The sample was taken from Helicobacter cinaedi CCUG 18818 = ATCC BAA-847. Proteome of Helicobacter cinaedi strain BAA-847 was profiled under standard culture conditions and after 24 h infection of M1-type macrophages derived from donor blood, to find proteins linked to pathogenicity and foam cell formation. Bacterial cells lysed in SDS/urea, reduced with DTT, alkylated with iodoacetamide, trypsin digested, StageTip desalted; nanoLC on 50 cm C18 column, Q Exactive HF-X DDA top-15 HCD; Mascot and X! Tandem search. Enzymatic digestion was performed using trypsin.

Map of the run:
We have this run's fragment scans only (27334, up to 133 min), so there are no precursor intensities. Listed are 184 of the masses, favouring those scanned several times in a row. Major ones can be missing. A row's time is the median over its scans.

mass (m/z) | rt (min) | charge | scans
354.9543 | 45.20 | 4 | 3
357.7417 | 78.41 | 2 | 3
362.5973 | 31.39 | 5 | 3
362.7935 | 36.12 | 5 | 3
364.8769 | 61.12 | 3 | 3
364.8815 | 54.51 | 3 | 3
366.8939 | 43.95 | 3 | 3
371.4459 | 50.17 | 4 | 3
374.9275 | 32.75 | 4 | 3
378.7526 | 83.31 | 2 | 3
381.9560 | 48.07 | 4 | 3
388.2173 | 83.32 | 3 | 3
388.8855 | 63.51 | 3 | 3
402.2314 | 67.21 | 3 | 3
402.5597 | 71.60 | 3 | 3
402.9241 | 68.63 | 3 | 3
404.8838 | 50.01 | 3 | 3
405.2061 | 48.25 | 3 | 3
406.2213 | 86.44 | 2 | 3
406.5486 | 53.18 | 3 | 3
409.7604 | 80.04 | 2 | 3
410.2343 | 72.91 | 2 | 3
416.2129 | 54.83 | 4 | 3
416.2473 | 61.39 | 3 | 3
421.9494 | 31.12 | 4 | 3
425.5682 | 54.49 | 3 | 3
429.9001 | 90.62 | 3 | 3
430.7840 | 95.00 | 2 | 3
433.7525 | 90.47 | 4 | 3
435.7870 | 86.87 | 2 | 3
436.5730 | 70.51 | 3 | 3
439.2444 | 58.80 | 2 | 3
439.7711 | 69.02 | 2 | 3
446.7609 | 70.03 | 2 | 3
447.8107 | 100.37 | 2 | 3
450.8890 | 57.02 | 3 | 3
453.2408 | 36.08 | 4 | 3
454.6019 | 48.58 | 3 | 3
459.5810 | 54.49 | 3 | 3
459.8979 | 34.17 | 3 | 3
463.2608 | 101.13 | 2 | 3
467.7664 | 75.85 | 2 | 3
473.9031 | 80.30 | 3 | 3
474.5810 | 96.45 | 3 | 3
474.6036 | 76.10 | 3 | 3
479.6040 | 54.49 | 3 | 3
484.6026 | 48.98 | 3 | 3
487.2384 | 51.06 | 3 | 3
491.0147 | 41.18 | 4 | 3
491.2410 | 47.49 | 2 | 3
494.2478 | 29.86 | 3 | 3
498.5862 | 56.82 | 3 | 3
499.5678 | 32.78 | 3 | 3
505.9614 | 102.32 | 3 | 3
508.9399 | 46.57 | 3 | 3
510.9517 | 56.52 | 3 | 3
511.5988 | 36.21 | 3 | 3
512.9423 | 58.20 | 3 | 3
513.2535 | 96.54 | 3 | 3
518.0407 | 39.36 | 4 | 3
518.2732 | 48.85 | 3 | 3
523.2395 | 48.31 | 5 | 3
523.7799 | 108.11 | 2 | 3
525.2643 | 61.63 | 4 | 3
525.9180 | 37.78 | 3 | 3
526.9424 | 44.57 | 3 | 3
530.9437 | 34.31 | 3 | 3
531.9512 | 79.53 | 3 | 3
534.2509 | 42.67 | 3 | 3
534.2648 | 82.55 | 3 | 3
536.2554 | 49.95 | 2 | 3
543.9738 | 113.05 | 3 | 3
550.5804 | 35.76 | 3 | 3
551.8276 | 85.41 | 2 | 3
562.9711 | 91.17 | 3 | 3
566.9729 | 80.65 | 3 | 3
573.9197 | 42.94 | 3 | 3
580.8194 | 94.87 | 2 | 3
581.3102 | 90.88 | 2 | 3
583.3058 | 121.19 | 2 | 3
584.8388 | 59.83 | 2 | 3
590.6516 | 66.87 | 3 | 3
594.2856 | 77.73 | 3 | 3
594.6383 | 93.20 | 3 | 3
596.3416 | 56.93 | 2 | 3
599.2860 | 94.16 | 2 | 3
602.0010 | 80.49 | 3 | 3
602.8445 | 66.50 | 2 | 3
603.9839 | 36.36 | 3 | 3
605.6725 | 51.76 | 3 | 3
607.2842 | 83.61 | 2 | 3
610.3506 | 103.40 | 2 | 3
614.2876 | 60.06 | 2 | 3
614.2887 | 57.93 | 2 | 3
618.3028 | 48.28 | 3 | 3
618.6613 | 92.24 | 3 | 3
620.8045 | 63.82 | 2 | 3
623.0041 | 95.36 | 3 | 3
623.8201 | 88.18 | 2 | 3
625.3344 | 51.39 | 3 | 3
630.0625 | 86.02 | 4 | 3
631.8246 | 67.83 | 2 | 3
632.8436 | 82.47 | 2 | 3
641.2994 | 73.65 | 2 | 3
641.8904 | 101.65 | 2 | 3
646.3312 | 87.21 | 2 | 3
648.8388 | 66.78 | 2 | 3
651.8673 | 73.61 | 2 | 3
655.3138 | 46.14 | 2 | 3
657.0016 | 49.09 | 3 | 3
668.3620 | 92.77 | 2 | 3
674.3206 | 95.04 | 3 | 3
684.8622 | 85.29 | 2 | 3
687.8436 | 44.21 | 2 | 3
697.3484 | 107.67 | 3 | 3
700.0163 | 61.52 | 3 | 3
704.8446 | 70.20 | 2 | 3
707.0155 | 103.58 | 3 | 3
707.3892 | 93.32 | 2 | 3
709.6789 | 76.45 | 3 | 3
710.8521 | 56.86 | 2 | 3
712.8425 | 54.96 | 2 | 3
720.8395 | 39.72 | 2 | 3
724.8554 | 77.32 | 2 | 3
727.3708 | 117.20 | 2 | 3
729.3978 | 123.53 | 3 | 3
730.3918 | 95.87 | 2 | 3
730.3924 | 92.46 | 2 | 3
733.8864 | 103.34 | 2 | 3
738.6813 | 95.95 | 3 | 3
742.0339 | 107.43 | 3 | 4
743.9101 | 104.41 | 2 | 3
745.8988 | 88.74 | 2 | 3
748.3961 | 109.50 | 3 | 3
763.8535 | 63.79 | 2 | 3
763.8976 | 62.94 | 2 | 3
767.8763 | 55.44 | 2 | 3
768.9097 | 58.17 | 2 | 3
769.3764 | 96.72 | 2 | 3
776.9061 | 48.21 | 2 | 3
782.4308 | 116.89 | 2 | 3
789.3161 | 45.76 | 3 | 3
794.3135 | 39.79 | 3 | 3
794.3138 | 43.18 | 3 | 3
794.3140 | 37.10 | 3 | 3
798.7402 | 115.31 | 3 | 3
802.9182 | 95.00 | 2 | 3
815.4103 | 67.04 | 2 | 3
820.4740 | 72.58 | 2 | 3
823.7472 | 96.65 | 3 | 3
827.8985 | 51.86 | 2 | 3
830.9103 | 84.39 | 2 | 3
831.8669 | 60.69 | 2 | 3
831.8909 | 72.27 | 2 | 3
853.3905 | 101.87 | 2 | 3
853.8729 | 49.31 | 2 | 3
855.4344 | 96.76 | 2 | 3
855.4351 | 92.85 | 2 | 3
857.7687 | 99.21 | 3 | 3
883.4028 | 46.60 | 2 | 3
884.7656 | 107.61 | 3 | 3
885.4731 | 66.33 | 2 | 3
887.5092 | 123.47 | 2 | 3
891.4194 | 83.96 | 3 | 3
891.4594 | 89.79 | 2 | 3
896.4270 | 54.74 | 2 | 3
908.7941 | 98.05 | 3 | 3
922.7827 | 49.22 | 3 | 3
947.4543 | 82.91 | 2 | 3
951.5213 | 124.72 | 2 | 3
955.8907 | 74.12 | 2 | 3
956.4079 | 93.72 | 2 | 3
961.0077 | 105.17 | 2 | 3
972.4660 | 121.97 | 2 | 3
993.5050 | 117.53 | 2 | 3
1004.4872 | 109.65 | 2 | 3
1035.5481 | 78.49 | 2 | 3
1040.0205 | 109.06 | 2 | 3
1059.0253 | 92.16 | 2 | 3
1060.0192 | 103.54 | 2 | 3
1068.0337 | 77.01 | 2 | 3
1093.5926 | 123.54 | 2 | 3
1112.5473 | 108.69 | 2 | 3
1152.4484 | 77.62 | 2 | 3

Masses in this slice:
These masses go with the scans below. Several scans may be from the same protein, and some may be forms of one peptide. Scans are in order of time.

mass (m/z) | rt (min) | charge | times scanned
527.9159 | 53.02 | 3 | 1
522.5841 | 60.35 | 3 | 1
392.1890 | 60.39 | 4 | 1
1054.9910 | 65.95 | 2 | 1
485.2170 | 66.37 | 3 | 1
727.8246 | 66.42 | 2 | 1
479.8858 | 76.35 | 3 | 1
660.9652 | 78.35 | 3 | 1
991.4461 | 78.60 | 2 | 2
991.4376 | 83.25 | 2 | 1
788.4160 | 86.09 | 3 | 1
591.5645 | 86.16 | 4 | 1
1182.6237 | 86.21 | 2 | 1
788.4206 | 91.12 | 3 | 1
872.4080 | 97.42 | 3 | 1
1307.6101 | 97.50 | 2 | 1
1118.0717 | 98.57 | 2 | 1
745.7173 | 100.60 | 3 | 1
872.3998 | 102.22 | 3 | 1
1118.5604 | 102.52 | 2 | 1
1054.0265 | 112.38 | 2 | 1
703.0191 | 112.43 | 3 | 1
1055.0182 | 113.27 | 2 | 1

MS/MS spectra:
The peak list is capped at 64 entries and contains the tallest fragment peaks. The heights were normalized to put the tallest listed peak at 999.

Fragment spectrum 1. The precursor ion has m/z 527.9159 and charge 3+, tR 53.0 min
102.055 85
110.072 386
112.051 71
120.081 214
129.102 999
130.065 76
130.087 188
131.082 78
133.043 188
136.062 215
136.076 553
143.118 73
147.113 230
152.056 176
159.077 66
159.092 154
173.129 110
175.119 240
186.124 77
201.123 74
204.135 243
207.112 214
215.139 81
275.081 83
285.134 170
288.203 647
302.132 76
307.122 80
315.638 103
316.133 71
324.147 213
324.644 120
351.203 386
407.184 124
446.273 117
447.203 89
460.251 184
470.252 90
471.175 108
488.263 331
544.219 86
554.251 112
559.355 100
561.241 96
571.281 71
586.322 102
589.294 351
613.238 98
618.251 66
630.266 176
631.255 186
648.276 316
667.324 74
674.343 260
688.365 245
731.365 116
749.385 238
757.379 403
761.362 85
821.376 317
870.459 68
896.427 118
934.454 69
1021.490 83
First choice: KSAC(+57.02)NSIM(+15.99)WHFGK
Confidence: almost certain
Ion assignments: 129.102 y(1)-H2O, 757.379 y(6)-CH4SO, 351.203 y(3), 110.072 imm. H, 488.263 y(4), 821.376 y(6), 648.276 b(6), 674.343 y(5), 204.135 y(2), 147.113 y(1), 120.081 imm. F, 133.043 imm. C(cam), 130.087 y(1)-NH3, 631.255 b(6)-NH3, 630.266 b(6)-H2O, 159.092 imm. W, 324.644 b(6)^2+, 315.638 b(6)-H2O^2+, 561.241 b(5), 470.252 y(4)-H2O, 447.203 b(4), 544.219 b(5)-NH3, 761.362 b(7), 1021.490 y(8), 186.124 y(2)-H2O, 316.133 b(6)-NH3^2+, 934.454 y(7), 870.459 y(7)-CH4SO, 618.251 internal-M(+15.99)WHF
Probable second peptide in the scan: KIQESYM(+15.99)VEGDLR, charge 3, m/z 528.60; its peaks: 175.119 y(1), 288.203 y(2), 460.251 y(4), 586.322 b(5), 589.294 y(5), 688.365 y(6), 749.385 b(6)

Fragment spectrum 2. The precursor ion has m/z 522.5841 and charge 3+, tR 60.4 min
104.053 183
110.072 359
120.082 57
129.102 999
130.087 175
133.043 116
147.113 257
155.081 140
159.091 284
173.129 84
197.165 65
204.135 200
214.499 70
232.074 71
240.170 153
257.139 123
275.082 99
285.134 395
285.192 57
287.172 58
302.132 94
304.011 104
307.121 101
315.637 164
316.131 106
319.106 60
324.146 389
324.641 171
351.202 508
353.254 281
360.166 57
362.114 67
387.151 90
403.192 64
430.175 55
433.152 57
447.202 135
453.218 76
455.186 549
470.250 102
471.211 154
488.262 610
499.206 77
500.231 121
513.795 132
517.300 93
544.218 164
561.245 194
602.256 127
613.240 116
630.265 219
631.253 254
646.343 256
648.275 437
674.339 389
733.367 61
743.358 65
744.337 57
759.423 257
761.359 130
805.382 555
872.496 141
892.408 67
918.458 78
Compared with scan 1, this peptide measures about 16.00 Da lighter. The peaks in common include that scan's b(6), b(6)^2+, b(7), y(1), y(2), y(3), y(4) and y(5). Moved by the same mass: that scan's y(6) to 805.382, y(7) to 918.458.
First choice: KSAC(+57.02)NSIMWHFGK
Confidence: almost certain
Ion assignments: 129.102 y(1)-H2O, 488.262 y(4), 805.382 y(6), 455.186 internal-MWH, 351.202 y(3), 648.275 b(6), 285.134 internal-HF, 324.146 internal-WH, 674.339 y(5), 110.072 imm. H, 159.091 imm. W, 147.113 y(1), 631.253 b(6)-NH3, 630.265 b(6)-H2O, 204.135 y(2), 561.245 b(5), 104.053 imm. M, 130.087 y(1)-NH3, 324.641 b(6)^2+, 315.637 b(6)-H2O^2+, 544.218 b(5)-NH3, 471.211 internal-WHF, 447.202 b(4), 761.359 b(7), 602.256 internal-MWHF, 257.139 internal-HF-CO, 133.043 imm. C(cam), 316.131 b(6)-NH3^2+, 470.250 y(4)-H2O, 275.082 internal-C(+57.02)N, 918.458 y(7), 232.074 internal-AC(+57.02), 892.408 b(8), 362.114 internal-C(+57.02)NS, 743.358 b(7)-H2O, 403.192 y(6)^2+, 733.367 a(7), 319.106 internal-SAC(+57.02), 287.172 b(3), 433.152 internal-SAC(+57.02)N, 120.082 imm. F, 744.337 b(7)-NH3, 430.175 b(4)-NH3

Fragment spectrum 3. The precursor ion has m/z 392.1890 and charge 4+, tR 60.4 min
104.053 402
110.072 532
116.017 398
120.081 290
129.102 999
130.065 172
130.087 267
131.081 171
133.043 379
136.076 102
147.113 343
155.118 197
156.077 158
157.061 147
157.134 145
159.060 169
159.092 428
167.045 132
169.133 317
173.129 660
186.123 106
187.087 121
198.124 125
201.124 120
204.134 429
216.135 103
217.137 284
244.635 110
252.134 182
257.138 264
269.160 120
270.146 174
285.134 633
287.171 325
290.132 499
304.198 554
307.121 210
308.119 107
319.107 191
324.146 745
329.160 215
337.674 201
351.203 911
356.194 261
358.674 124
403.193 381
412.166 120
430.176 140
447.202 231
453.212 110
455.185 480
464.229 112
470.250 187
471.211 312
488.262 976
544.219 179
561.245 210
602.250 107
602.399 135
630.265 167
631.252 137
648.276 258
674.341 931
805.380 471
The same neutral mass as scan 2, in a different charge state and at about the same time. Recurring here: that scan's b(6), y(1), y(2), y(3), y(4), y(5), y(6) and y(6)^2+.
First choice: KSAC(+57.02)NSIMWHFGK
Confidence: almost certain
Ion assignments: 129.102 y(1)-H2O, 488.262 y(4), 674.341 y(5), 351.203 y(3), 324.146 internal-WH, 173.129 internal-SI-CO, 285.134 internal-HF, 110.072 imm. H, 455.185 internal-MWH, 805.380 y(6), 204.134 y(2), 159.092 imm. W, 104.053 imm. M, 403.193 y(6)^2+, 133.043 imm. C(cam), 147.113 y(1), 287.171 b(3), 471.211 internal-WHF, 120.081 imm. F, 130.087 y(1)-NH3, 257.138 internal-HF-CO, 648.276 b(6), 447.202 b(4), 329.160 y(5)-NH3^2+, 561.245 b(5), 337.674 y(5)^2+, 319.107 internal-SAC(+57.02), 470.250 y(4)-H2O, 544.219 b(5)-NH3, 270.146 b(3)-NH3, 630.265 b(6)-H2O, 430.176 b(4)-NH3, 631.252 b(6)-NH3, 198.124 b(2)-H2O, 269.160 b(3)-H2O, 201.124 internal-SI, 244.635 y(4)^2+, 602.250 internal-MWHF, 186.123 y(2)-H2O, 216.135 b(2)

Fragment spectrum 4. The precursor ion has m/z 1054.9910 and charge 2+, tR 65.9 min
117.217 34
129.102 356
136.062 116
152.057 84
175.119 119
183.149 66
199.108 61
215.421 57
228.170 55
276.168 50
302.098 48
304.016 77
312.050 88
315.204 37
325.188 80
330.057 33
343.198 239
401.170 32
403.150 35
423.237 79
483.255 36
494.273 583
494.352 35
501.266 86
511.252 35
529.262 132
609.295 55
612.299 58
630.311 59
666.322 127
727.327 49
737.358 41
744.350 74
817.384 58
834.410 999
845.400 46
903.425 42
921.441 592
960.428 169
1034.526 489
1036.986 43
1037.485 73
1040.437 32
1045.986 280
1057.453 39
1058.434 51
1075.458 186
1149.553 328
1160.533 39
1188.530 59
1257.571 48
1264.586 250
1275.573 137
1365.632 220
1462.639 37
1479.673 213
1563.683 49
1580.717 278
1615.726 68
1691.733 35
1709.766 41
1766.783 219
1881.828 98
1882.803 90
First choice: KVDGETNTDDLSPAGDAFTR
Confidence: almost certain
Ion assignments: 834.410 y(8), 921.441 y(9), 494.273 y(4), 1034.526 y(10), 1149.553 y(11), 1045.986 parent-H2O^2+, 1580.717 y(15), 1264.586 y(12), 343.198 b(3), 1365.632 y(13), 1766.783 y(17), 1479.673 y(14), 1075.458 b(10), 960.428 b(9), 1275.573 b(12), 529.262 b(5), 666.322 y(6), 175.119 y(1), 1881.828 y(18), 501.266 a(5), 325.188 b(3)-H2O, 423.237 y(3), 744.350 b(7), 1615.726 b(16), 1188.530 b(11), 630.311 b(6), 612.299 b(6)-H2O, 817.384 y(8)-NH3, 228.170 b(2), 609.295 y(5), 1058.434 b(10)-NH3, 276.168 y(2), 727.327 b(7)-NH3, 1563.683 y(15)-NH3, 302.098 internal-DGE, 1257.571 b(12)-H2O, 845.400 b(8), 903.425 y(9)-H2O, 1709.766 y(16), 737.358 y(7), 1057.453 b(10)-H2O, 1462.639 y(14)-NH3, 315.204 a(3), 511.252 b(5)-H2O, 401.170 internal-VDGE

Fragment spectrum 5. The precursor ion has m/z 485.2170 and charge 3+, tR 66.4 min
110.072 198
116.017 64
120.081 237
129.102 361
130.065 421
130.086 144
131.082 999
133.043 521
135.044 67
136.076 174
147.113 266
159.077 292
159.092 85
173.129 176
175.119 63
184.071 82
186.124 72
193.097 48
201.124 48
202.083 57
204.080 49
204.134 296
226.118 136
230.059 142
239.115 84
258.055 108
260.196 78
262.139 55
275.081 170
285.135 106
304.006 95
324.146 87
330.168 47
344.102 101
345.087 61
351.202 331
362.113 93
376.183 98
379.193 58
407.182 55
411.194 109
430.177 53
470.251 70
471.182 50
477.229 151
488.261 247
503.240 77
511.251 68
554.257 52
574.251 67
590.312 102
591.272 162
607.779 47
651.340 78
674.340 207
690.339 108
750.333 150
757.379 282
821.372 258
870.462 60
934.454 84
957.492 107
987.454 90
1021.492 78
Relative to scan 1, the neutral mass is about 128.10 Da lighter. Recurring here: scan 1's y(1), y(2), y(3), y(4), y(5), y(6), y(7) and y(8).
First choice: SAC(+57.02)NSIM(+15.99)WHFGK
Confidence: almost certain
Ion assignments: 131.082 a(2), 133.043 imm. C(cam), 129.102 y(1)-H2O, 351.202 y(3), 204.134 y(2), 159.077 b(2), 757.379 y(6)-CH4SO, 147.113 y(1), 821.372 y(6), 488.261 y(4), 120.081 imm. F, 674.340 y(5), 110.072 imm. H, 173.129 internal-SI-CO, 275.081 internal-C(+57.02)N, 130.086 y(1)-NH3, 411.194 y(6)^2+, 957.492 y(8)-CH4SO, 285.135 internal-HF, 344.102 internal-C(+57.02)NS-H2O, 362.113 internal-C(+57.02)NS, 324.146 internal-WH, 159.092 imm. W, 934.454 y(7), 184.071 internal-NS-H2O, 1021.492 y(8), 186.124 y(2)-H2O, 470.251 y(4)-H2O, 511.251 y(8)^2+, 870.462 y(7)-CH4SO, 379.193 y(6)-CH4SO^2+, 202.083 internal-NS, 471.182 internal-M(+15.99)WH, 201.124 internal-SI

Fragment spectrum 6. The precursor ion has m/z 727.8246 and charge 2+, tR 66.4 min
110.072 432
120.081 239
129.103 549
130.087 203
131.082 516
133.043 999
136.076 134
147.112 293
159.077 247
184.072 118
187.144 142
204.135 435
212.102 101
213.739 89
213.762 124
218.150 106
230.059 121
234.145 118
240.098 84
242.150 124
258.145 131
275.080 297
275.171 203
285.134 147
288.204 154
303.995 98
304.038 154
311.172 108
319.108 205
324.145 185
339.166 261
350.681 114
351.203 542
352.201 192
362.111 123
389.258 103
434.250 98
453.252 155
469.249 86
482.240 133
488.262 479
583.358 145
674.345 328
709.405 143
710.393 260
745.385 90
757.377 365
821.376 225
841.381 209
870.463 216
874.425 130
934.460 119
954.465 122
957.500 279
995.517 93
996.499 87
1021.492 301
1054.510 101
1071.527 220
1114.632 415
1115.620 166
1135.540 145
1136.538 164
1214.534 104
First choice: SAC(+57.02)NSIM(+15.99)WHFGK isolated at M+1
Confidence: almost certain
Ion assignments: 133.043 imm. C(cam), 129.103 y(1)-H2O, 351.203 y(3), 131.082 a(2), 488.262 y(4), 204.135 y(2), 110.072 imm. H, 757.377 y(6)-CH4SO, 674.345 y(5), 1021.492 y(8), 147.112 y(1), 957.500 y(8)-CH4SO, 159.077 b(2), 120.081 imm. F, 821.376 y(6), 870.463 y(7)-CH4SO, 319.108 b(3), 130.087 y(1)-NH3, 1136.538 y(9) M+1, 1135.540 y(9), 362.111 internal-C(+57.02)NS, 934.460 y(7)

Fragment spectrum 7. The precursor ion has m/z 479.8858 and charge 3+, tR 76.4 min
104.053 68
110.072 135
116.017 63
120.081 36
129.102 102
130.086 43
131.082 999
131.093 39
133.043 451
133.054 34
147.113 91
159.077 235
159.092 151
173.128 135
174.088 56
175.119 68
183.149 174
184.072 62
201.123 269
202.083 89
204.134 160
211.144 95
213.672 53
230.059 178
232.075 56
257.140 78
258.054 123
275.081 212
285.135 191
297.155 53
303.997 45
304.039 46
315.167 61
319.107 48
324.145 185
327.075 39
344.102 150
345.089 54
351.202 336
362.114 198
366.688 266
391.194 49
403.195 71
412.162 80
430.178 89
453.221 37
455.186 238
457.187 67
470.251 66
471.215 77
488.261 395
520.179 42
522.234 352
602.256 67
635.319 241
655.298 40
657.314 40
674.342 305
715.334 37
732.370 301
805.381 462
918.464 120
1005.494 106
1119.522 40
Relative to scan 5, this peptide measures about 15.99 Da lighter. The peaks in common include that scan's b(2), y(1), y(2), y(3), y(4) and y(5). Moved by the same mass, divided by the ion's charge: scan 5's y(6) to 805.381, y(6)^2+ to 403.195, y(7) to 918.464, y(8) to 1005.494.
First choice: SAC(+57.02)NSIMWHFGK
Confidence: almost certain
Ion assignments: 131.082 a(2), 805.381 y(6), 133.043 imm. C(cam), 488.261 y(4), 351.202 y(3), 674.342 y(5), 201.123 internal-SI, 455.186 internal-MWH, 159.077 b(2), 275.081 internal-C(+57.02)N, 362.114 internal-C(+57.02)NS, 285.135 internal-HF, 324.145 internal-WH, 204.134 y(2), 159.092 imm. W, 344.102 internal-C(+57.02)NS-H2O, 110.072 imm. H, 173.128 internal-SI-CO, 918.464 y(7), 1005.494 y(8), 129.102 y(1)-H2O, 147.113 y(1), 202.083 internal-NS, 257.140 internal-HF-CO, 471.215 internal-WHF, 403.195 y(6)^2+, 104.053 imm. M, 602.256 internal-MWHF, 470.251 y(4)-H2O, 184.072 internal-NS-H2O, 315.167 internal-NSI, 174.088 internal-NS-CO, 232.075 internal-AC(+57.02), 297.155 internal-NSI-H2O, 319.107 b(3), 130.086 y(1)-NH3, 520.179 b(5), 657.314 y(5)-NH3, 120.081 imm. F
Probable second peptide in the scan: DIPLMTDR, charge 2, m/z 480.75; its peaks: 175.119 y(1), 391.194 y(3), 522.234 y(4), 635.319 y(5), 732.370 y(6)

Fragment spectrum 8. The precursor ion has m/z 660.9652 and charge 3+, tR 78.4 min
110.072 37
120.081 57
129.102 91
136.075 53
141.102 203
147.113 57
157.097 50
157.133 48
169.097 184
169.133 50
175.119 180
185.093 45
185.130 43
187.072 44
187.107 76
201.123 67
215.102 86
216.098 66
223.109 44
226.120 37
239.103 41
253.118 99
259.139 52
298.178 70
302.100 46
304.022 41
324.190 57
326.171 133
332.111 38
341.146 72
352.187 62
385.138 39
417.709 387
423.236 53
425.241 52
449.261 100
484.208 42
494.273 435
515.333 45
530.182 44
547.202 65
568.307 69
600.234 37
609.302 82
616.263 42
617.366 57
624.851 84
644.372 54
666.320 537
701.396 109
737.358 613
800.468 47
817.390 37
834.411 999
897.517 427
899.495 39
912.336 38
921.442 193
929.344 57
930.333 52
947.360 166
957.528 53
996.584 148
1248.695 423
Relative to scan 4, this peptide measures about 128.09 Da lighter. The peaks in common include scan 4's y(1), y(3), y(4), y(5), y(6), y(7), y(8) and y(9). Moved by the same mass: that scan's b(3) to 215.102 (b(2) here), b(7) to 616.263 (b(6) here), b(10) to 947.360 (b(9) here).
First choice: VDGETNTDDLSPAGDAFTR
Confidence: almost certain
Ion assignments: 834.411 y(8), 737.358 y(7), 666.320 y(6), 494.273 y(4), 417.709 y(8)^2+, 141.102 internal-PA-CO, 921.442 y(9), 169.097 internal-PA, 175.119 y(1), 947.360 b(9), 215.102 b(2), 609.302 y(5), 187.107 a(2), 341.146 internal-PAGD, 298.178 internal-LSP, 201.123 internal-LS, 216.098 internal-TN, 929.344 b(9)-H2O, 120.081 imm. F, 423.236 y(3), 930.333 b(9)-NH3, 259.139 y(2)-NH3, 157.097 internal-SP-CO, 302.100 internal-DGE, 185.093 internal-SP, 187.072 internal-GE, 484.208 b(5)-H2O, 616.263 b(6), 332.111 internal-TDD, 226.120 internal-PAG, 817.390 y(8)-NH3

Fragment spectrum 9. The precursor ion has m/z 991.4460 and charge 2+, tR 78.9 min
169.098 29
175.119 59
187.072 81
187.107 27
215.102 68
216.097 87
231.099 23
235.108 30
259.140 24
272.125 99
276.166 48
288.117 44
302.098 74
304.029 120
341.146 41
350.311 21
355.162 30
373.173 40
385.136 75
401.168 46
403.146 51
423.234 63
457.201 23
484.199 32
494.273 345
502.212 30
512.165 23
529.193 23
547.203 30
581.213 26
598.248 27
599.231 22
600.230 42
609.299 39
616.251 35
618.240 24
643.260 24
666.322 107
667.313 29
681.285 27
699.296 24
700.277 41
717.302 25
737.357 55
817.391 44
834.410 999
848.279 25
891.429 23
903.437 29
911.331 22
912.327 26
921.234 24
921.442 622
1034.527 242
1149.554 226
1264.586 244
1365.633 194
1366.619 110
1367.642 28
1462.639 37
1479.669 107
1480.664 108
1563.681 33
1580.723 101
First choice: VDGETNTDDLSPAGDAFTR isolated at M+1
Confidence: almost certain
Ion assignments: 834.410 y(8), 921.442 y(9), 494.273 y(4), 1264.586 y(12), 1034.527 y(10), 1149.554 y(11), 1365.633 y(13), 1480.664 y(14) M+1, 666.322 y(6), 1479.669 y(14), 1580.723 y(15), 272.125 b(3), 216.097 internal-TN, 187.072 internal-GE, 302.098 internal-DGE, 215.102 b(2), 423.234 y(3), 175.119 y(1), 737.357 y(7), 403.146 internal-DGET, 276.166 y(2), 401.168 b(4), 288.117 internal-GET, 817.391 y(8)-NH3, 600.230 b(6)-NH3 M+1, 700.277 b(7)-NH3, 341.146 internal-PAGD, 373.173 a(4), 609.299 y(5), 1462.639 y(14)-NH3, 616.251 b(6), 1563.681 y(15)-NH3, 484.199 b(5)-H2O, 502.212 b(5), 903.437 y(9)-H2O, 169.098 internal-PA, 187.107 a(2), 598.248 b(6)-H2O, 717.302 b(7), 699.296 b(7)-H2O, 259.140 y(2)-NH3, 231.099 internal-ET, 599.231 b(6)-NH3

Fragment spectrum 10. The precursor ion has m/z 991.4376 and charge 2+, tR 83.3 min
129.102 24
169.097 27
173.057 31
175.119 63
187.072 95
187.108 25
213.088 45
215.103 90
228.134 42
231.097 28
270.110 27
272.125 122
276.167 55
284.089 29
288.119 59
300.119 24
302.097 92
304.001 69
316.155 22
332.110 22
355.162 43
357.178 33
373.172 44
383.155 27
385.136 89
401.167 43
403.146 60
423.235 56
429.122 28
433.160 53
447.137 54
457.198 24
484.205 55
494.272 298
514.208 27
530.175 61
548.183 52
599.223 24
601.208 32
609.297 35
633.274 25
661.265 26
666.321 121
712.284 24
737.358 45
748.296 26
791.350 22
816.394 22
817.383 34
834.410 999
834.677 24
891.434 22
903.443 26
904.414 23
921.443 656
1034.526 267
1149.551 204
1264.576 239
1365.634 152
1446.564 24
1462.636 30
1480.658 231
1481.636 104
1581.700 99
Against scan 8, the neutral mass is about 0.99 Da heavier. Recurring here: that scan's y(1), y(3), y(4), y(5), y(6), y(7), y(8) and y(9).
First choice: VDGETN(+0.98)TDDLSPAGDAFTR
Confidence: highly likely
Ion assignments: 834.410 y(8), 921.443 y(9), 494.272 y(4), 1034.526 y(10), 1264.576 y(12), 1480.658 y(14), 1149.551 y(11), 1365.634 y(13), 272.125 b(3), 666.321 y(6), 1581.700 y(15), 187.072 internal-GE, 302.097 internal-DGE, 215.103 b(2), 175.119 y(1), 403.146 internal-DGET, 288.119 internal-GET, 423.235 y(3), 484.205 b(5)-H2O, 276.167 y(2), 447.137 internal-N(+0.98)TDD, 433.160 internal-TN(+0.98)TD, 737.358 y(7), 213.088 internal-ET-H2O, 373.172 a(4), 401.167 b(4), 609.297 y(5), 817.383 y(8)-NH3, 173.057 internal-DG, 1462.636 y(14)-H2O, 284.089 internal-DGE-H2O, 231.097 internal-ET, 270.110 internal-GET-H2O, 169.097 internal-PA, 383.155 b(4)-H2O, 187.108 a(2), 904.414 y(9)-NH3, 816.394 y(8)-H2O, 791.350 y(15)^2+, 332.110 internal-N(+0.98)TD

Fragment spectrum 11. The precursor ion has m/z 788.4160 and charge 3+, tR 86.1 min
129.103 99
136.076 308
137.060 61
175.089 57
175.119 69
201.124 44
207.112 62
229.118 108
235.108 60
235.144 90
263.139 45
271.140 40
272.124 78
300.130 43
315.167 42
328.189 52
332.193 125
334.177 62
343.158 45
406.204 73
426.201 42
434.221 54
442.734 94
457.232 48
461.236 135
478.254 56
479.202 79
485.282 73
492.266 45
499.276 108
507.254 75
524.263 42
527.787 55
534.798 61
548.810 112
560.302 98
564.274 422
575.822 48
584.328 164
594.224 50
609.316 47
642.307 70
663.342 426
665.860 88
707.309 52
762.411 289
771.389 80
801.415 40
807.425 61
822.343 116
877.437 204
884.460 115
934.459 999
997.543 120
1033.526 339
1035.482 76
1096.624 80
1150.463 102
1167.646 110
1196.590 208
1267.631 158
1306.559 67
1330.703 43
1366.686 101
First choice: KKAQENNAIVAYVGDVVGTGSSR
Confidence: almost certain
Ion assignments: 934.459 y(10), 663.342 y(7), 564.274 y(6), 1033.526 y(11), 136.076 imm. Y, 762.411 y(8), 1196.590 y(12), 877.437 y(9), 584.328 b(11)^2+, 1267.631 y(13), 997.543 b(9), 884.460 b(8), 548.810 b(10)^2+, 1167.646 b(11), 499.276 b(9)^2+, 1366.686 y(14), 129.103 b(2)^2+, 442.734 b(8)^2+, 235.144 internal-YV-CO, 665.860 b(12)^2+, 272.124 internal-VGD, 507.254 y(5), 406.204 y(4), 175.119 y(1), 334.177 internal-VAY, 207.112 internal-AY-CO, 235.108 internal-AY, 434.221 b(8)-NH3^2+, 263.139 internal-YV, 300.130 internal-NNA, 1330.703 b(12), 315.167 internal-VGTG, 801.415 b(15)^2+

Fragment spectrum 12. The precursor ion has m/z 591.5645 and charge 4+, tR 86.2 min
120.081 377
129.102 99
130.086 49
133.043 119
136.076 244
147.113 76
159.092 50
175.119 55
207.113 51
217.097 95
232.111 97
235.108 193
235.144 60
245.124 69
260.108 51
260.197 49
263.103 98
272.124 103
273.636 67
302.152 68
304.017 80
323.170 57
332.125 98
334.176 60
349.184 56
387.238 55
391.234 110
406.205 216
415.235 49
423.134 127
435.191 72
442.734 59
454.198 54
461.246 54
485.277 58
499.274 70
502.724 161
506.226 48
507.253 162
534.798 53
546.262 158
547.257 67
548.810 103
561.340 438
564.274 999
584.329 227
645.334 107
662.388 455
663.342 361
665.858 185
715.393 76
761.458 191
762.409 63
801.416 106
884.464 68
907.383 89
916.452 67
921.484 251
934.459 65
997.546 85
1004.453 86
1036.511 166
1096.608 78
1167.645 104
Same neutral mass as scan 11, in a different charge state and at about the same time. The peaks in common include that scan's b(15)^2+, y(1), y(4), y(5), y(6), y(7), y(8) and y(10).
First choice: KKAQENNAIVAYVGDVVGTGSSR
Confidence: almost certain
Ion assignments: 564.274 y(6), 663.342 y(7), 136.076 imm. Y, 584.329 b(11)^2+, 406.205 y(4), 235.108 internal-AY, 665.858 b(12)^2+, 507.253 y(5), 546.262 y(6)-H2O, 645.334 y(7)-H2O, 801.416 b(15)^2+, 1167.645 b(11), 272.124 internal-VGD, 548.810 b(10)^2+, 129.102 b(2)^2+, 997.546 b(9), 1096.608 b(10), 715.393 b(13)^2+, 435.191 internal-YVGD, 499.274 b(9)^2+, 245.124 y(2)-NH3, 884.464 b(8), 273.636 y(6)-H2O^2+, 916.452 y(10)-H2O, 934.459 y(10), 762.409 y(8), 334.176 internal-VAY, 442.734 b(8)^2+, 323.170 y(7)-H2O^2+, 349.184 y(3), 175.119 y(1), 207.113 internal-AY-CO

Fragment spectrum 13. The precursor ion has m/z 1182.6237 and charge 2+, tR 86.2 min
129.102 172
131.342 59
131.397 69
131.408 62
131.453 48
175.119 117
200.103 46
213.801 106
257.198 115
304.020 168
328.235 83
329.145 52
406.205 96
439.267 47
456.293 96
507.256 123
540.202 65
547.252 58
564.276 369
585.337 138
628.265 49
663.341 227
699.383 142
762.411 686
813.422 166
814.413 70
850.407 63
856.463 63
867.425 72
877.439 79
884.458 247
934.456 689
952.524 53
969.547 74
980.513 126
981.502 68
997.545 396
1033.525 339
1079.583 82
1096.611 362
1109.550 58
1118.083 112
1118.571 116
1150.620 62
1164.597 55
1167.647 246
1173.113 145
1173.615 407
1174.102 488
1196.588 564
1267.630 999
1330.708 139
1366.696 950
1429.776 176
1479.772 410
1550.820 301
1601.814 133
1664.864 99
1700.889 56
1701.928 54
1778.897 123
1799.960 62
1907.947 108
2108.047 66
First choice: KKAQENNAIVAYVGDVVGTGSSR isolated at M+1
Confidence: almost certain
Ion assignments: 1267.630 y(13), 1366.696 y(14), 934.456 y(10), 762.411 y(8), 1196.588 y(12), 1479.772 y(15), 1173.615 parent-NH3^2+, 997.545 b(9), 564.276 y(6), 1096.611 b(10), 1033.525 y(11), 1550.820 y(16), 884.458 b(8), 1167.647 b(11), 663.341 y(7), 1429.776 b(13), 813.422 b(7), 1173.113 parent-H2O^2+, 699.383 b(6), 1330.708 b(12), 585.337 b(5), 1601.814 b(15), 980.513 b(9)-NH3, 1778.897 y(18), 507.256 y(5), 175.119 y(1), 257.198 b(2), 1118.083 y(22)^2+, 1907.947 y(19), 1664.864 y(17), 456.293 b(4), 406.205 y(4), 328.235 b(3), 1079.583 b(10)-NH3, 877.439 y(9), 969.547 a(9), 867.425 b(8)-NH3, 856.463 a(8), 1799.960 b(17), 1150.620 b(11)-NH3, 547.252 y(6)-NH3, 1109.550 y(22)-NH3^2+, 1700.889 b(16), 329.145 internal-AQE, 439.267 b(4)-NH3, 200.103 internal-AQ

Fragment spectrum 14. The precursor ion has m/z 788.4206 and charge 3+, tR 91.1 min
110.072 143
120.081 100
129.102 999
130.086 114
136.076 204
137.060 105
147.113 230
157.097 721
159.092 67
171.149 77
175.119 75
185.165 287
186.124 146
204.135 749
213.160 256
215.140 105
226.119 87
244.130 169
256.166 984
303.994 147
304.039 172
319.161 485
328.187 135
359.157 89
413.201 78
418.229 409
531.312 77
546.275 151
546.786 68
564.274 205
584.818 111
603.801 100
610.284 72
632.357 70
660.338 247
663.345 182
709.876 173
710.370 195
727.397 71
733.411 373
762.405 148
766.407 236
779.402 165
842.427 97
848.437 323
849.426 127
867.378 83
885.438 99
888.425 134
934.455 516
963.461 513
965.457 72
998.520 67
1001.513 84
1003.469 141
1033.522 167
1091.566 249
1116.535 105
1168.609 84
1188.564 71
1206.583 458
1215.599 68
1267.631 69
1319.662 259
The same neutral mass as scan 12, at another charge, but 5 min later. The peaks in common include scan 12's b(2)^2+, y(1), y(6), y(7), y(8) and y(10).
First choice: KKAQENNAIVAYVGDVVGTGSSR
Confidence: highly likely
Ion assignments: 129.102 b(2)^2+, 934.455 y(10), 564.274 y(6), 136.076 imm. Y, 663.345 y(7), 1033.522 y(11), 762.405 y(8), 175.119 y(1), 1267.631 y(13)

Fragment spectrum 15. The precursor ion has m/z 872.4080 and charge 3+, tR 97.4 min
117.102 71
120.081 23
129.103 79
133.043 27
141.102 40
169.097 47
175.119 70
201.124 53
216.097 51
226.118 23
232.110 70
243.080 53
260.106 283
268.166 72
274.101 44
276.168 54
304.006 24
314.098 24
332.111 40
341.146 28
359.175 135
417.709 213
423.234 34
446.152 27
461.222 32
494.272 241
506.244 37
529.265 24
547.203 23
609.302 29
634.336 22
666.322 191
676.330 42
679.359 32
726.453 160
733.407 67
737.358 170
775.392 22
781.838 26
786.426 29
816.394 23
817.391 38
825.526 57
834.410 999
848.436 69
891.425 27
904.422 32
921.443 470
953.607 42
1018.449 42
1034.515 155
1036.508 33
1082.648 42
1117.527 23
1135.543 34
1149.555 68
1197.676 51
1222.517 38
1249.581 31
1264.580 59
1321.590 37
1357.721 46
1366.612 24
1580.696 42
First choice: VC(+57.02)VFKVDGETNTDDLSPAGDAFTR isolated at M+1
Confidence: almost certain
Ion assignments: 834.410 y(8), 921.443 y(9), 260.106 b(2), 494.272 y(4), 417.709 y(8)^2+, 666.322 y(6), 737.358 y(7), 359.175 b(3), 232.110 a(2), 175.119 y(1), 848.436 b(7), 1149.555 y(11), 733.407 b(6), 1264.580 y(12), 276.168 y(2), 201.124 internal-LS, 216.097 internal-TN, 169.097 internal-PA, 1580.696 b(14), 332.111 internal-TDD, 141.102 internal-PA-CO, 817.391 y(8)-NH3, 506.244 b(4), 423.234 y(3), 1135.543 b(10), 461.222 y(9)^2+, 904.422 y(9)-NH3, 1249.581 b(11), 609.302 y(5), 341.146 internal-PAGD, 446.152 internal-NTDD, 133.043 imm. C(cam), 781.838 b(14)-H2O^2+, 314.098 internal-TDD-H2O, 226.118 internal-PAG, 816.394 y(8)-H2O, 1117.527 b(10)-H2O, 120.081 imm. F, 634.336 b(5)

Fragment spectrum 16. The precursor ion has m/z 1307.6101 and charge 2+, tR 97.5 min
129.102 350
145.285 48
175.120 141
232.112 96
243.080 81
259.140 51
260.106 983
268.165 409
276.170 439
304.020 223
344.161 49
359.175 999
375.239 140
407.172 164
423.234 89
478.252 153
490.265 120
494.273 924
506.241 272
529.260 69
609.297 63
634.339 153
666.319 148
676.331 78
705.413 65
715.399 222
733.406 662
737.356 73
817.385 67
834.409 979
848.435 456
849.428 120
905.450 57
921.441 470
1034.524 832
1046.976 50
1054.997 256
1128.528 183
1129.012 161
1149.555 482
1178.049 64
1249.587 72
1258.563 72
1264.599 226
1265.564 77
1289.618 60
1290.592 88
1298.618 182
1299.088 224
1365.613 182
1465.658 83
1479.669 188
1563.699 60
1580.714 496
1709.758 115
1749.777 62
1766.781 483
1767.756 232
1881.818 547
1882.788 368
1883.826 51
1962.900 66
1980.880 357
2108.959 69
Compared with scan 4, the neutral mass is about 505.24 Da heavier. The peaks in common include scan 4's y(9), y(10), y(11), y(13), y(14), y(16), y(17) and y(18). Moved by the same mass: that scan's b(2) to 733.406 (b(6) here), b(3) to 848.435 (b(7) here), b(7) to 1249.587 (b(11) here), b(9) to 1465.658 (b(13) here).
First choice: VC(+57.02)VFKVDGETNTDDLSPAGDAFTR
Confidence: almost certain
Ion assignments: 359.175 b(3), 260.106 b(2), 834.409 y(8), 494.273 y(4), 1034.524 y(10), 733.406 b(6), 1881.818 y(18), 1766.781 y(17), 1149.555 y(11), 921.441 y(9), 848.435 b(7), 276.170 y(2), 1980.880 y(19), 506.241 b(4), 1054.997 y(20)^2+, 1299.088 parent-NH3^2+, 715.399 b(6)-H2O, 1479.669 y(14), 1128.528 y(21)^2+, 1298.618 parent-H2O^2+, 1365.613 y(13), 407.172 internal-C(+57.02)VF, 634.339 b(5), 478.252 a(4), 666.319 y(6), 175.120 y(1), 375.239 internal-VFK, 490.265 internal-FKVD, 1709.758 y(16), 232.112 a(2), 423.234 y(3), 1465.658 b(13), 737.356 y(7), 1249.587 b(11), 2108.959 y(20), 817.385 y(8)-NH3, 705.413 a(6), 1178.049 y(22)^2+, 609.297 y(5), 1749.777 y(17)-NH3, 1563.699 y(15)-NH3, 905.450 b(8), 259.140 y(2)-NH3

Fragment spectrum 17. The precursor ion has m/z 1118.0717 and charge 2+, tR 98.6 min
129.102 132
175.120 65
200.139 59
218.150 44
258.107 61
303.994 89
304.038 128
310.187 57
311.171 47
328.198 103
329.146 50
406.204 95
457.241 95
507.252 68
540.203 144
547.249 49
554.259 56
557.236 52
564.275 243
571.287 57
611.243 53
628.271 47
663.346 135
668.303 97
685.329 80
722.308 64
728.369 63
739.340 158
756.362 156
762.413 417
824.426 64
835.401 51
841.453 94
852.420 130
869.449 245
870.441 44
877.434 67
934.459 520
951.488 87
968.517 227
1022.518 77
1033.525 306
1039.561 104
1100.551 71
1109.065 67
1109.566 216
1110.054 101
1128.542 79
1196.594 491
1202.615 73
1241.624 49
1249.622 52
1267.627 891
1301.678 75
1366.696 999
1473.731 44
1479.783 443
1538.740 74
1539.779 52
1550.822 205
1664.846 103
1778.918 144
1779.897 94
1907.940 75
Relative to scan 11, the neutral mass is about 128.10 Da lighter. Recurring here: that scan's y(7), y(8), y(9), y(10), y(11), y(12), y(13) and y(14). Shifted by that mass: scan 11's b(8) to 756.362 (b(7) here), b(9) to 869.449 (b(8) here), b(11) to 1039.561 (b(10) here), b(12) to 1202.615 (b(11) here).
First choice: KAQENNAIVAYVGDVVGTGSSR
Confidence: almost certain
Ion assignments: 1366.696 y(14), 1267.627 y(13), 934.459 y(10), 1196.594 y(12), 1479.783 y(15), 762.413 y(8), 1033.525 y(11), 869.449 b(8), 564.275 y(6), 968.517 b(9), 1109.566 parent-NH3^2+, 1550.822 y(16), 739.340 b(7)-NH3, 756.362 b(7), 1778.918 y(18), 663.346 y(7), 852.420 b(8)-NH3, 1039.561 b(10), 1664.846 y(17), 328.198 b(3), 668.303 b(6)-NH3, 406.204 y(4), 457.241 b(4), 841.453 a(8), 951.488 b(9)-NH3, 685.329 b(6), 1022.518 b(10)-NH3, 1907.940 y(19), 1301.678 b(12), 1202.615 b(11), 507.252 y(5), 1109.065 parent-H2O^2+, 877.434 y(9), 175.120 y(1), 824.426 y(17)-NH3^2+, 728.369 b(14)-H2O^2+, 258.107 internal-QE, 200.139 b(2), 310.187 b(3)-H2O, 571.287 b(5), 554.259 b(5)-NH3, 1249.622 y(13)-H2O, 329.146 internal-AQE, 547.249 y(6)-NH3, 311.171 b(3)-NH3, 1473.731 b(14)

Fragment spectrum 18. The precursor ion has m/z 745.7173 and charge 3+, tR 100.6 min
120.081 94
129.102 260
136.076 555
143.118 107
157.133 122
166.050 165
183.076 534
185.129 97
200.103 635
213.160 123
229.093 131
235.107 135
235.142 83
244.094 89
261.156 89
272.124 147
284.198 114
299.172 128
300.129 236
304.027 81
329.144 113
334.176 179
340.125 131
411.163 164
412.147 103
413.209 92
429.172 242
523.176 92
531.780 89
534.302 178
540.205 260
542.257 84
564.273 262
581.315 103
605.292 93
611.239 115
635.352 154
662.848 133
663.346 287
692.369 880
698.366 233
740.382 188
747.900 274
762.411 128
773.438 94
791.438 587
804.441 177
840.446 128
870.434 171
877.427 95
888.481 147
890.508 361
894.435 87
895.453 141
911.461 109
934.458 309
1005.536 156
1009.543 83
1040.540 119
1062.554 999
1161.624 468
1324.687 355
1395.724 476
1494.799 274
First choice: AQENNAIVAYVGDVVGTGSSRK
Confidence: almost certain
Ion assignments: 1062.554 y(11), 692.369 y(7), 200.103 b(2), 791.438 y(8), 136.076 imm. Y, 183.076 b(2)-NH3, 1395.724 y(14), 1161.624 y(12), 890.508 y(9), 1324.687 y(13), 1494.799 y(15), 747.900 y(15)^2+, 540.205 b(5)-NH3, 129.102 y(1)-H2O, 429.172 internal-ENNA, 300.129 internal-NNA, 698.366 y(14)^2+, 334.176 internal-VAY, 534.302 y(5), 804.441 y(16)^2+, 1005.536 y(10), 635.352 y(6), 272.124 internal-VGD, 235.107 internal-AY, 662.848 y(13)^2+, 229.093 internal-NN, 299.172 internal-NAI, 213.160 internal-IV, 157.133 internal-AI-CO, 611.239 b(6)-NH3, 284.198 internal-AIV, 329.144 b(3), 911.461 b(9), 581.315 y(12)^2+, 185.129 internal-AI, 531.780 y(11)^2+, 244.094 internal-EN, 894.435 b(9)-NH3

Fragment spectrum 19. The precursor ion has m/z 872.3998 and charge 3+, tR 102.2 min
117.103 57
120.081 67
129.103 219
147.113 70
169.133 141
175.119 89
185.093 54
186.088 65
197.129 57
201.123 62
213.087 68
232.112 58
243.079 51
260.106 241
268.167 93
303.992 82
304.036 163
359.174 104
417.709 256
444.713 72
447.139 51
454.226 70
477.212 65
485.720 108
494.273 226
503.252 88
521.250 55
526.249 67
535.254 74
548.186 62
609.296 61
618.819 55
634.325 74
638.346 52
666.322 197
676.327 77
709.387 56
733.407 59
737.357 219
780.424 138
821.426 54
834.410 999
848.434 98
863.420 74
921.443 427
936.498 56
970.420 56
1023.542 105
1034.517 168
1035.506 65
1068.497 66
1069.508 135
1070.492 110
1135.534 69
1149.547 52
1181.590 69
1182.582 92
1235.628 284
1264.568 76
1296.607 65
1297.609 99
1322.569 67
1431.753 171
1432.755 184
Compared with scan 16, the neutral mass is about 0.97 Da heavier. Recurring here: scan 16's y(1), y(4), y(5), y(6), y(7), y(8), y(9) and y(11).
First choice: VC(+57.02)VFKVDGETN(+0.98)TDDLSPAGDAFTR
Confidence: highly likely
Other possibilities: VC(+57.02)VFKVDGETNTDDLSPAGDAFTR isolated at M+1 [less likely]
The extra dalton could be deamidation or an isotope peak.
Ion assignments for the first candidate: 834.410 y(8), 921.443 y(9), 417.709 y(8)^2+, 260.106 b(2), 494.273 y(4), 737.357 y(7), 666.322 y(6), 359.174 b(3), 848.434 b(7), 175.119 y(1), 444.713 b(8)-NH3^2+, 120.081 imm. F, 201.123 internal-LS, 609.296 y(5), 733.407 b(6), 232.112 a(2), 185.093 internal-SP, 1149.547 y(11), 447.139 internal-N(+0.98)TDD

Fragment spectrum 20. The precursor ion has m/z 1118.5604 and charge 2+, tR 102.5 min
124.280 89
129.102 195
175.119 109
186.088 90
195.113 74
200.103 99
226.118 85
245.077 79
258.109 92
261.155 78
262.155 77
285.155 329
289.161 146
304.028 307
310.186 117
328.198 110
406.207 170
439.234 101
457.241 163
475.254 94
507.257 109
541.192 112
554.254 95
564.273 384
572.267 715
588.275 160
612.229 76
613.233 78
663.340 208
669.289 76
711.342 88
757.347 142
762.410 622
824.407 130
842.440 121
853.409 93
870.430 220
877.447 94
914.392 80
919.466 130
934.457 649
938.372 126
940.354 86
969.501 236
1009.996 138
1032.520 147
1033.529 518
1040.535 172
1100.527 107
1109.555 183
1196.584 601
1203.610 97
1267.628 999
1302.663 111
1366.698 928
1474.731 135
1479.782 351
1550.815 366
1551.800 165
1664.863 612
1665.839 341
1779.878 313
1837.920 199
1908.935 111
Against scan 17, the neutral mass is about 0.98 Da heavier. Shared peaks include scan 17's y(10), y(11), y(12), y(13), y(14), y(15), y(16) and y(17). Shifted by that mass: scan 17's b(5) to 572.267, b(7) to 757.347, b(8) to 870.430, b(9) to 969.501, b(10) to 1040.535.
First choice: KAQEN(+0.98)NAIVAYVGDVVGTGSSR
Confidence: more likely than not
Other possibilities: KAQENN(+0.98)AIVAYVGDVVGTGSSR [less likely]
Same sequence; the site is what is uncertain.
Ion assignments for the first candidate: 1267.628 y(13), 1366.698 y(14), 572.267 b(5), 934.457 y(10), 762.410 y(8), 1664.863 y(17), 1196.584 y(12), 1033.529 y(11), 564.273 y(6), 1550.815 y(16), 1479.782 y(15), 1779.878 y(18), 969.501 b(9), 870.430 b(8), 663.340 y(7), 1109.555 parent-H2O^2+, 1040.535 b(10), 406.207 y(4), 457.241 b(4), 757.347 b(7), 1009.996 y(20)-H2O^2+, 1474.731 b(14), 842.440 a(8), 310.186 b(3)-H2O, 1302.663 b(12), 1908.935 y(19), 328.198 b(3), 507.257 y(5), 175.119 y(1), 439.234 b(4)-H2O, 200.103 internal-AQ, 1203.610 b(11), 554.254 b(5)-H2O, 877.447 y(9), 853.409 b(8)-NH3, 258.109 internal-QE, 186.088 internal-NA, 245.077 internal-EN(+0.98), 262.155 y(2), 669.289 b(6)-NH3

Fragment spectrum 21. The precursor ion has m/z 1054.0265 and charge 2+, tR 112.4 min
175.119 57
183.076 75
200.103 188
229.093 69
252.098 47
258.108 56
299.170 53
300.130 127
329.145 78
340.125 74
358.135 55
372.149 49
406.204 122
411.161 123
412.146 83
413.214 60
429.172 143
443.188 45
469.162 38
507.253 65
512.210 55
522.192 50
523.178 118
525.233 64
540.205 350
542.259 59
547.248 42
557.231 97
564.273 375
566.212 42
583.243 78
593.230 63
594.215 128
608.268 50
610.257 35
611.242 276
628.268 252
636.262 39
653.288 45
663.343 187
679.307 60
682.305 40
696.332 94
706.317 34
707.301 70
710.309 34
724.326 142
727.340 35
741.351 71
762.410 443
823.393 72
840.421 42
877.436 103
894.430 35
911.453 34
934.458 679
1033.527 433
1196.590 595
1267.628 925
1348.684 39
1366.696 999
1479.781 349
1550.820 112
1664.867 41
Relative to scan 17, this peptide measures about 128.09 Da lighter. Shared peaks include that scan's y(10), y(11), y(12), y(13), y(14), y(15), y(16) and y(17). Shifted by that mass: scan 17's b(3) to 200.103 (b(2) here), b(4) to 329.145 (b(3) here), b(5) to 443.188 (b(4) here), b(6) to 557.231 (b(5) here), b(7) to 628.268 (b(6) here).
First choice: AQENNAIVAYVGDVVGTGSSR
Confidence: almost certain
Ion assignments: 1366.696 y(14), 1267.628 y(13), 934.458 y(10), 1196.590 y(12), 762.410 y(8), 1033.527 y(11), 564.273 y(6), 540.205 b(5)-NH3, 1479.781 y(15), 611.242 b(6)-NH3, 628.268 b(6), 200.103 b(2), 663.343 y(7), 429.172 internal-ENNA, 724.326 b(7)-NH3, 300.130 internal-NNA, 406.204 y(4), 1550.820 y(16), 877.436 y(9), 557.231 b(5), 329.145 b(3), 183.076 b(2)-NH3, 340.125 internal-ENN-H2O, 823.393 b(8)-NH3, 741.351 b(7), 229.093 internal-NN, 507.253 y(5), 413.214 internal-NNAI, 175.119 y(1), 258.108 internal-QE, 358.135 internal-ENN, 299.170 internal-NAI, 372.149 internal-QEN, 443.188 b(4), 547.248 y(6)-NH3, 840.421 b(8), 1664.867 y(17), 1348.684 y(14)-H2O, 894.430 b(9)-NH3, 610.257 b(6)-H2O, 911.453 b(9)

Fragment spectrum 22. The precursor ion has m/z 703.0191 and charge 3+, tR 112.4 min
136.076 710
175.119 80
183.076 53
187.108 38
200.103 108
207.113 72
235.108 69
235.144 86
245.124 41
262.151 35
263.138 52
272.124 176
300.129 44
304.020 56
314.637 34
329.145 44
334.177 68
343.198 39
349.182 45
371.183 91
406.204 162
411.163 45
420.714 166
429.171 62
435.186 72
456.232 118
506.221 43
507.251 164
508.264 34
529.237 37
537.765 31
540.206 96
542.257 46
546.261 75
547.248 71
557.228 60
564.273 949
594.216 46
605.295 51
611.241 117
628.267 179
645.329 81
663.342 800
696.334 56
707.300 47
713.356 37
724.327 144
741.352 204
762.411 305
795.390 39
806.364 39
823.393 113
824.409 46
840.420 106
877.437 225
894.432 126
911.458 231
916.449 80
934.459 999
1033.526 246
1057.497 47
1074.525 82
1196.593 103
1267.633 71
Same neutral mass as scan 21, at another charge and at about the same time. Recurring here: scan 21's y(6), y(7), y(8), y(9), y(10), y(11), y(12) and y(13).
First choice: AQENNAIVAYVGDVVGTGSSR
Confidence: almost certain
Ion assignments: 934.459 y(10), 564.273 y(6), 663.342 y(7), 136.076 imm. Y, 762.411 y(8), 1033.526 y(11), 911.458 b(9), 877.437 y(9), 741.352 b(7), 628.267 b(6), 272.124 internal-VGD, 507.251 y(5), 406.204 y(4), 724.327 b(7)-NH3, 894.432 b(9)-NH3, 611.241 b(6)-NH3, 823.393 b(8)-NH3, 200.103 b(2), 840.420 b(8), 1196.593 y(12), 540.206 b(5)-NH3, 235.144 internal-YV-CO, 1074.525 b(10), 645.329 y(7)-H2O, 175.119 y(1), 916.449 y(10)-H2O, 546.261 y(6)-H2O, 207.113 internal-AY-CO, 435.186 internal-YVGD, 547.248 y(6)-NH3, 1267.633 y(13), 235.108 internal-AY, 334.177 internal-VAY, 429.171 internal-ENNA, 557.228 b(5), 183.076 b(2)-NH3, 263.138 internal-YV, 1057.497 b(10)-NH3, 349.182 y(3), 329.145 b(3), 300.129 internal-NNA, 245.124 y(2)-NH3, 529.237 a(5), 713.356 a(7), 262.151 y(2), 508.264 y(11)-H2O^2+

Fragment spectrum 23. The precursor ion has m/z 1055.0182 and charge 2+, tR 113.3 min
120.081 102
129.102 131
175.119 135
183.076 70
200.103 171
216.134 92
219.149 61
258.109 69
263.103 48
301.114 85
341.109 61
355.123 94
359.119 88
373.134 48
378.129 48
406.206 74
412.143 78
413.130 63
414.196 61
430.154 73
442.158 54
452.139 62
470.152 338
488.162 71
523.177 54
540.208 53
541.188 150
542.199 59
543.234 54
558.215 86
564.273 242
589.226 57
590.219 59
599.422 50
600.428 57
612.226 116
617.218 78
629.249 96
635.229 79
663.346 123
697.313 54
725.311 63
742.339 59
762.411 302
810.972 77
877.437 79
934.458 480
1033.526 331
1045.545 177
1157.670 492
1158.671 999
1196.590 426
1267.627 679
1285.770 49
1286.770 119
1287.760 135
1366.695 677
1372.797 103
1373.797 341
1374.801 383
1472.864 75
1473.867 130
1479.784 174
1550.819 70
First choice: AQEN(+0.98)NAIVAYVGDVVGTGSSR isolated at M+1
Confidence: about even
Other possibilities: AQENN(+0.98)AIVAYVGDVVGTGSSR isolated at M+1 [less likely]
Ion assignments for the first candidate: 1267.627 y(13), 1366.695 y(14), 934.458 y(10), 1196.590 y(12), 1033.526 y(11), 762.411 y(8), 564.273 y(6), 1479.784 y(15), 200.103 b(2), 541.188 b(5)-NH3, 175.119 y(1), 663.346 y(7), 612.226 b(6)-NH3, 629.249 b(6), 355.123 internal-QEN(+0.98)-H2O, 359.119 internal-EN(+0.98)N, 558.215 b(5), 301.114 internal-N(+0.98)NA, 877.437 y(9), 406.206 y(4), 430.154 internal-EN(+0.98)NA, 1550.819 y(16), 183.076 b(2)-NH3, 258.109 internal-QE, 725.311 b(7)-NH3, 341.109 internal-EN(+0.98)N-H2O, 414.196 internal-N(+0.98)NAI, 742.339 b(7), 540.208 b(5)-H2O, 373.134 internal-QEN(+0.98)

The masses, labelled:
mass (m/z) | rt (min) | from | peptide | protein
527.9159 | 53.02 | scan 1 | KSAC(+57.02)NSIM(+15.99)WHFGK | acnB
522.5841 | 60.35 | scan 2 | KSAC(+57.02)NSIMWHFGK | acnB
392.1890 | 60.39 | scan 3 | KSAC(+57.02)NSIMWHFGK | acnB
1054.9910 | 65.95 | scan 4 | KVDGETNTDDLSPAGDAFTR | acnB
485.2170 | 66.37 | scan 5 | SAC(+57.02)NSIM(+15.99)WHFGK | acnB
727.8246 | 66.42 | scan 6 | SAC(+57.02)NSIM(+15.99)WHFGK isolated at M+1 | acnB
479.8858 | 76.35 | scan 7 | SAC(+57.02)NSIMWHFGK | acnB
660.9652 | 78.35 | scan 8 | VDGETNTDDLSPAGDAFTR | acnB
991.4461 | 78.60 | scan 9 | VDGETNTDDLSPAGDAFTR isolated at M+1 | acnB
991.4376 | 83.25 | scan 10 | VDGETN(+0.98)TDDLSPAGDAFTR | acnB
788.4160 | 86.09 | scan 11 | KKAQENNAIVAYVGDVVGTGSSR | acnB
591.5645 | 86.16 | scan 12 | KKAQENNAIVAYVGDVVGTGSSR | acnB
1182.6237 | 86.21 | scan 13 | KKAQENNAIVAYVGDVVGTGSSR isolated at M+1 | acnB
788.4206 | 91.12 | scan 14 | KKAQENNAIVAYVGDVVGTGSSR | acnB
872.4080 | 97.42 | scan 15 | VC(+57.02)VFKVDGETNTDDLSPAGDAFTR isolated at M+1 | acnB
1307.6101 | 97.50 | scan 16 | VC(+57.02)VFKVDGETNTDDLSPAGDAFTR | acnB
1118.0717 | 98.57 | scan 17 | KAQENNAIVAYVGDVVGTGSSR | acnB
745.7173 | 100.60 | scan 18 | AQENNAIVAYVGDVVGTGSSRK | acnB
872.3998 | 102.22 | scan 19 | VC(+57.02)VFKVDGETN(+0.98)TDDLSPAGDAFTR | acnB
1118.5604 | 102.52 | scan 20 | KAQEN(+0.98)NAIVAYVGDVVGTGSSR (site uncertain) | acnB
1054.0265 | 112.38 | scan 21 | AQENNAIVAYVGDVVGTGSSR | acnB
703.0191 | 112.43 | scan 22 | AQENNAIVAYVGDVVGTGSSR | acnB
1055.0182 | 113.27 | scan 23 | AQEN(+0.98)NAIVAYVGDVVGTGSSR isolated at M+1 (uncertain) | acnB

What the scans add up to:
- Scans 1, 2, 3, 4, 5, 6, 7, 8, 9, 10, 11, 12, 13, 14, 15, 16, 17, 18, 19, 20, 21, 22 and 23: 9 peptides of Aconitate hydratase B (acnB, A0AAI8QH17). These scans cover residues 176-199 and 226-261 of its 859 residues.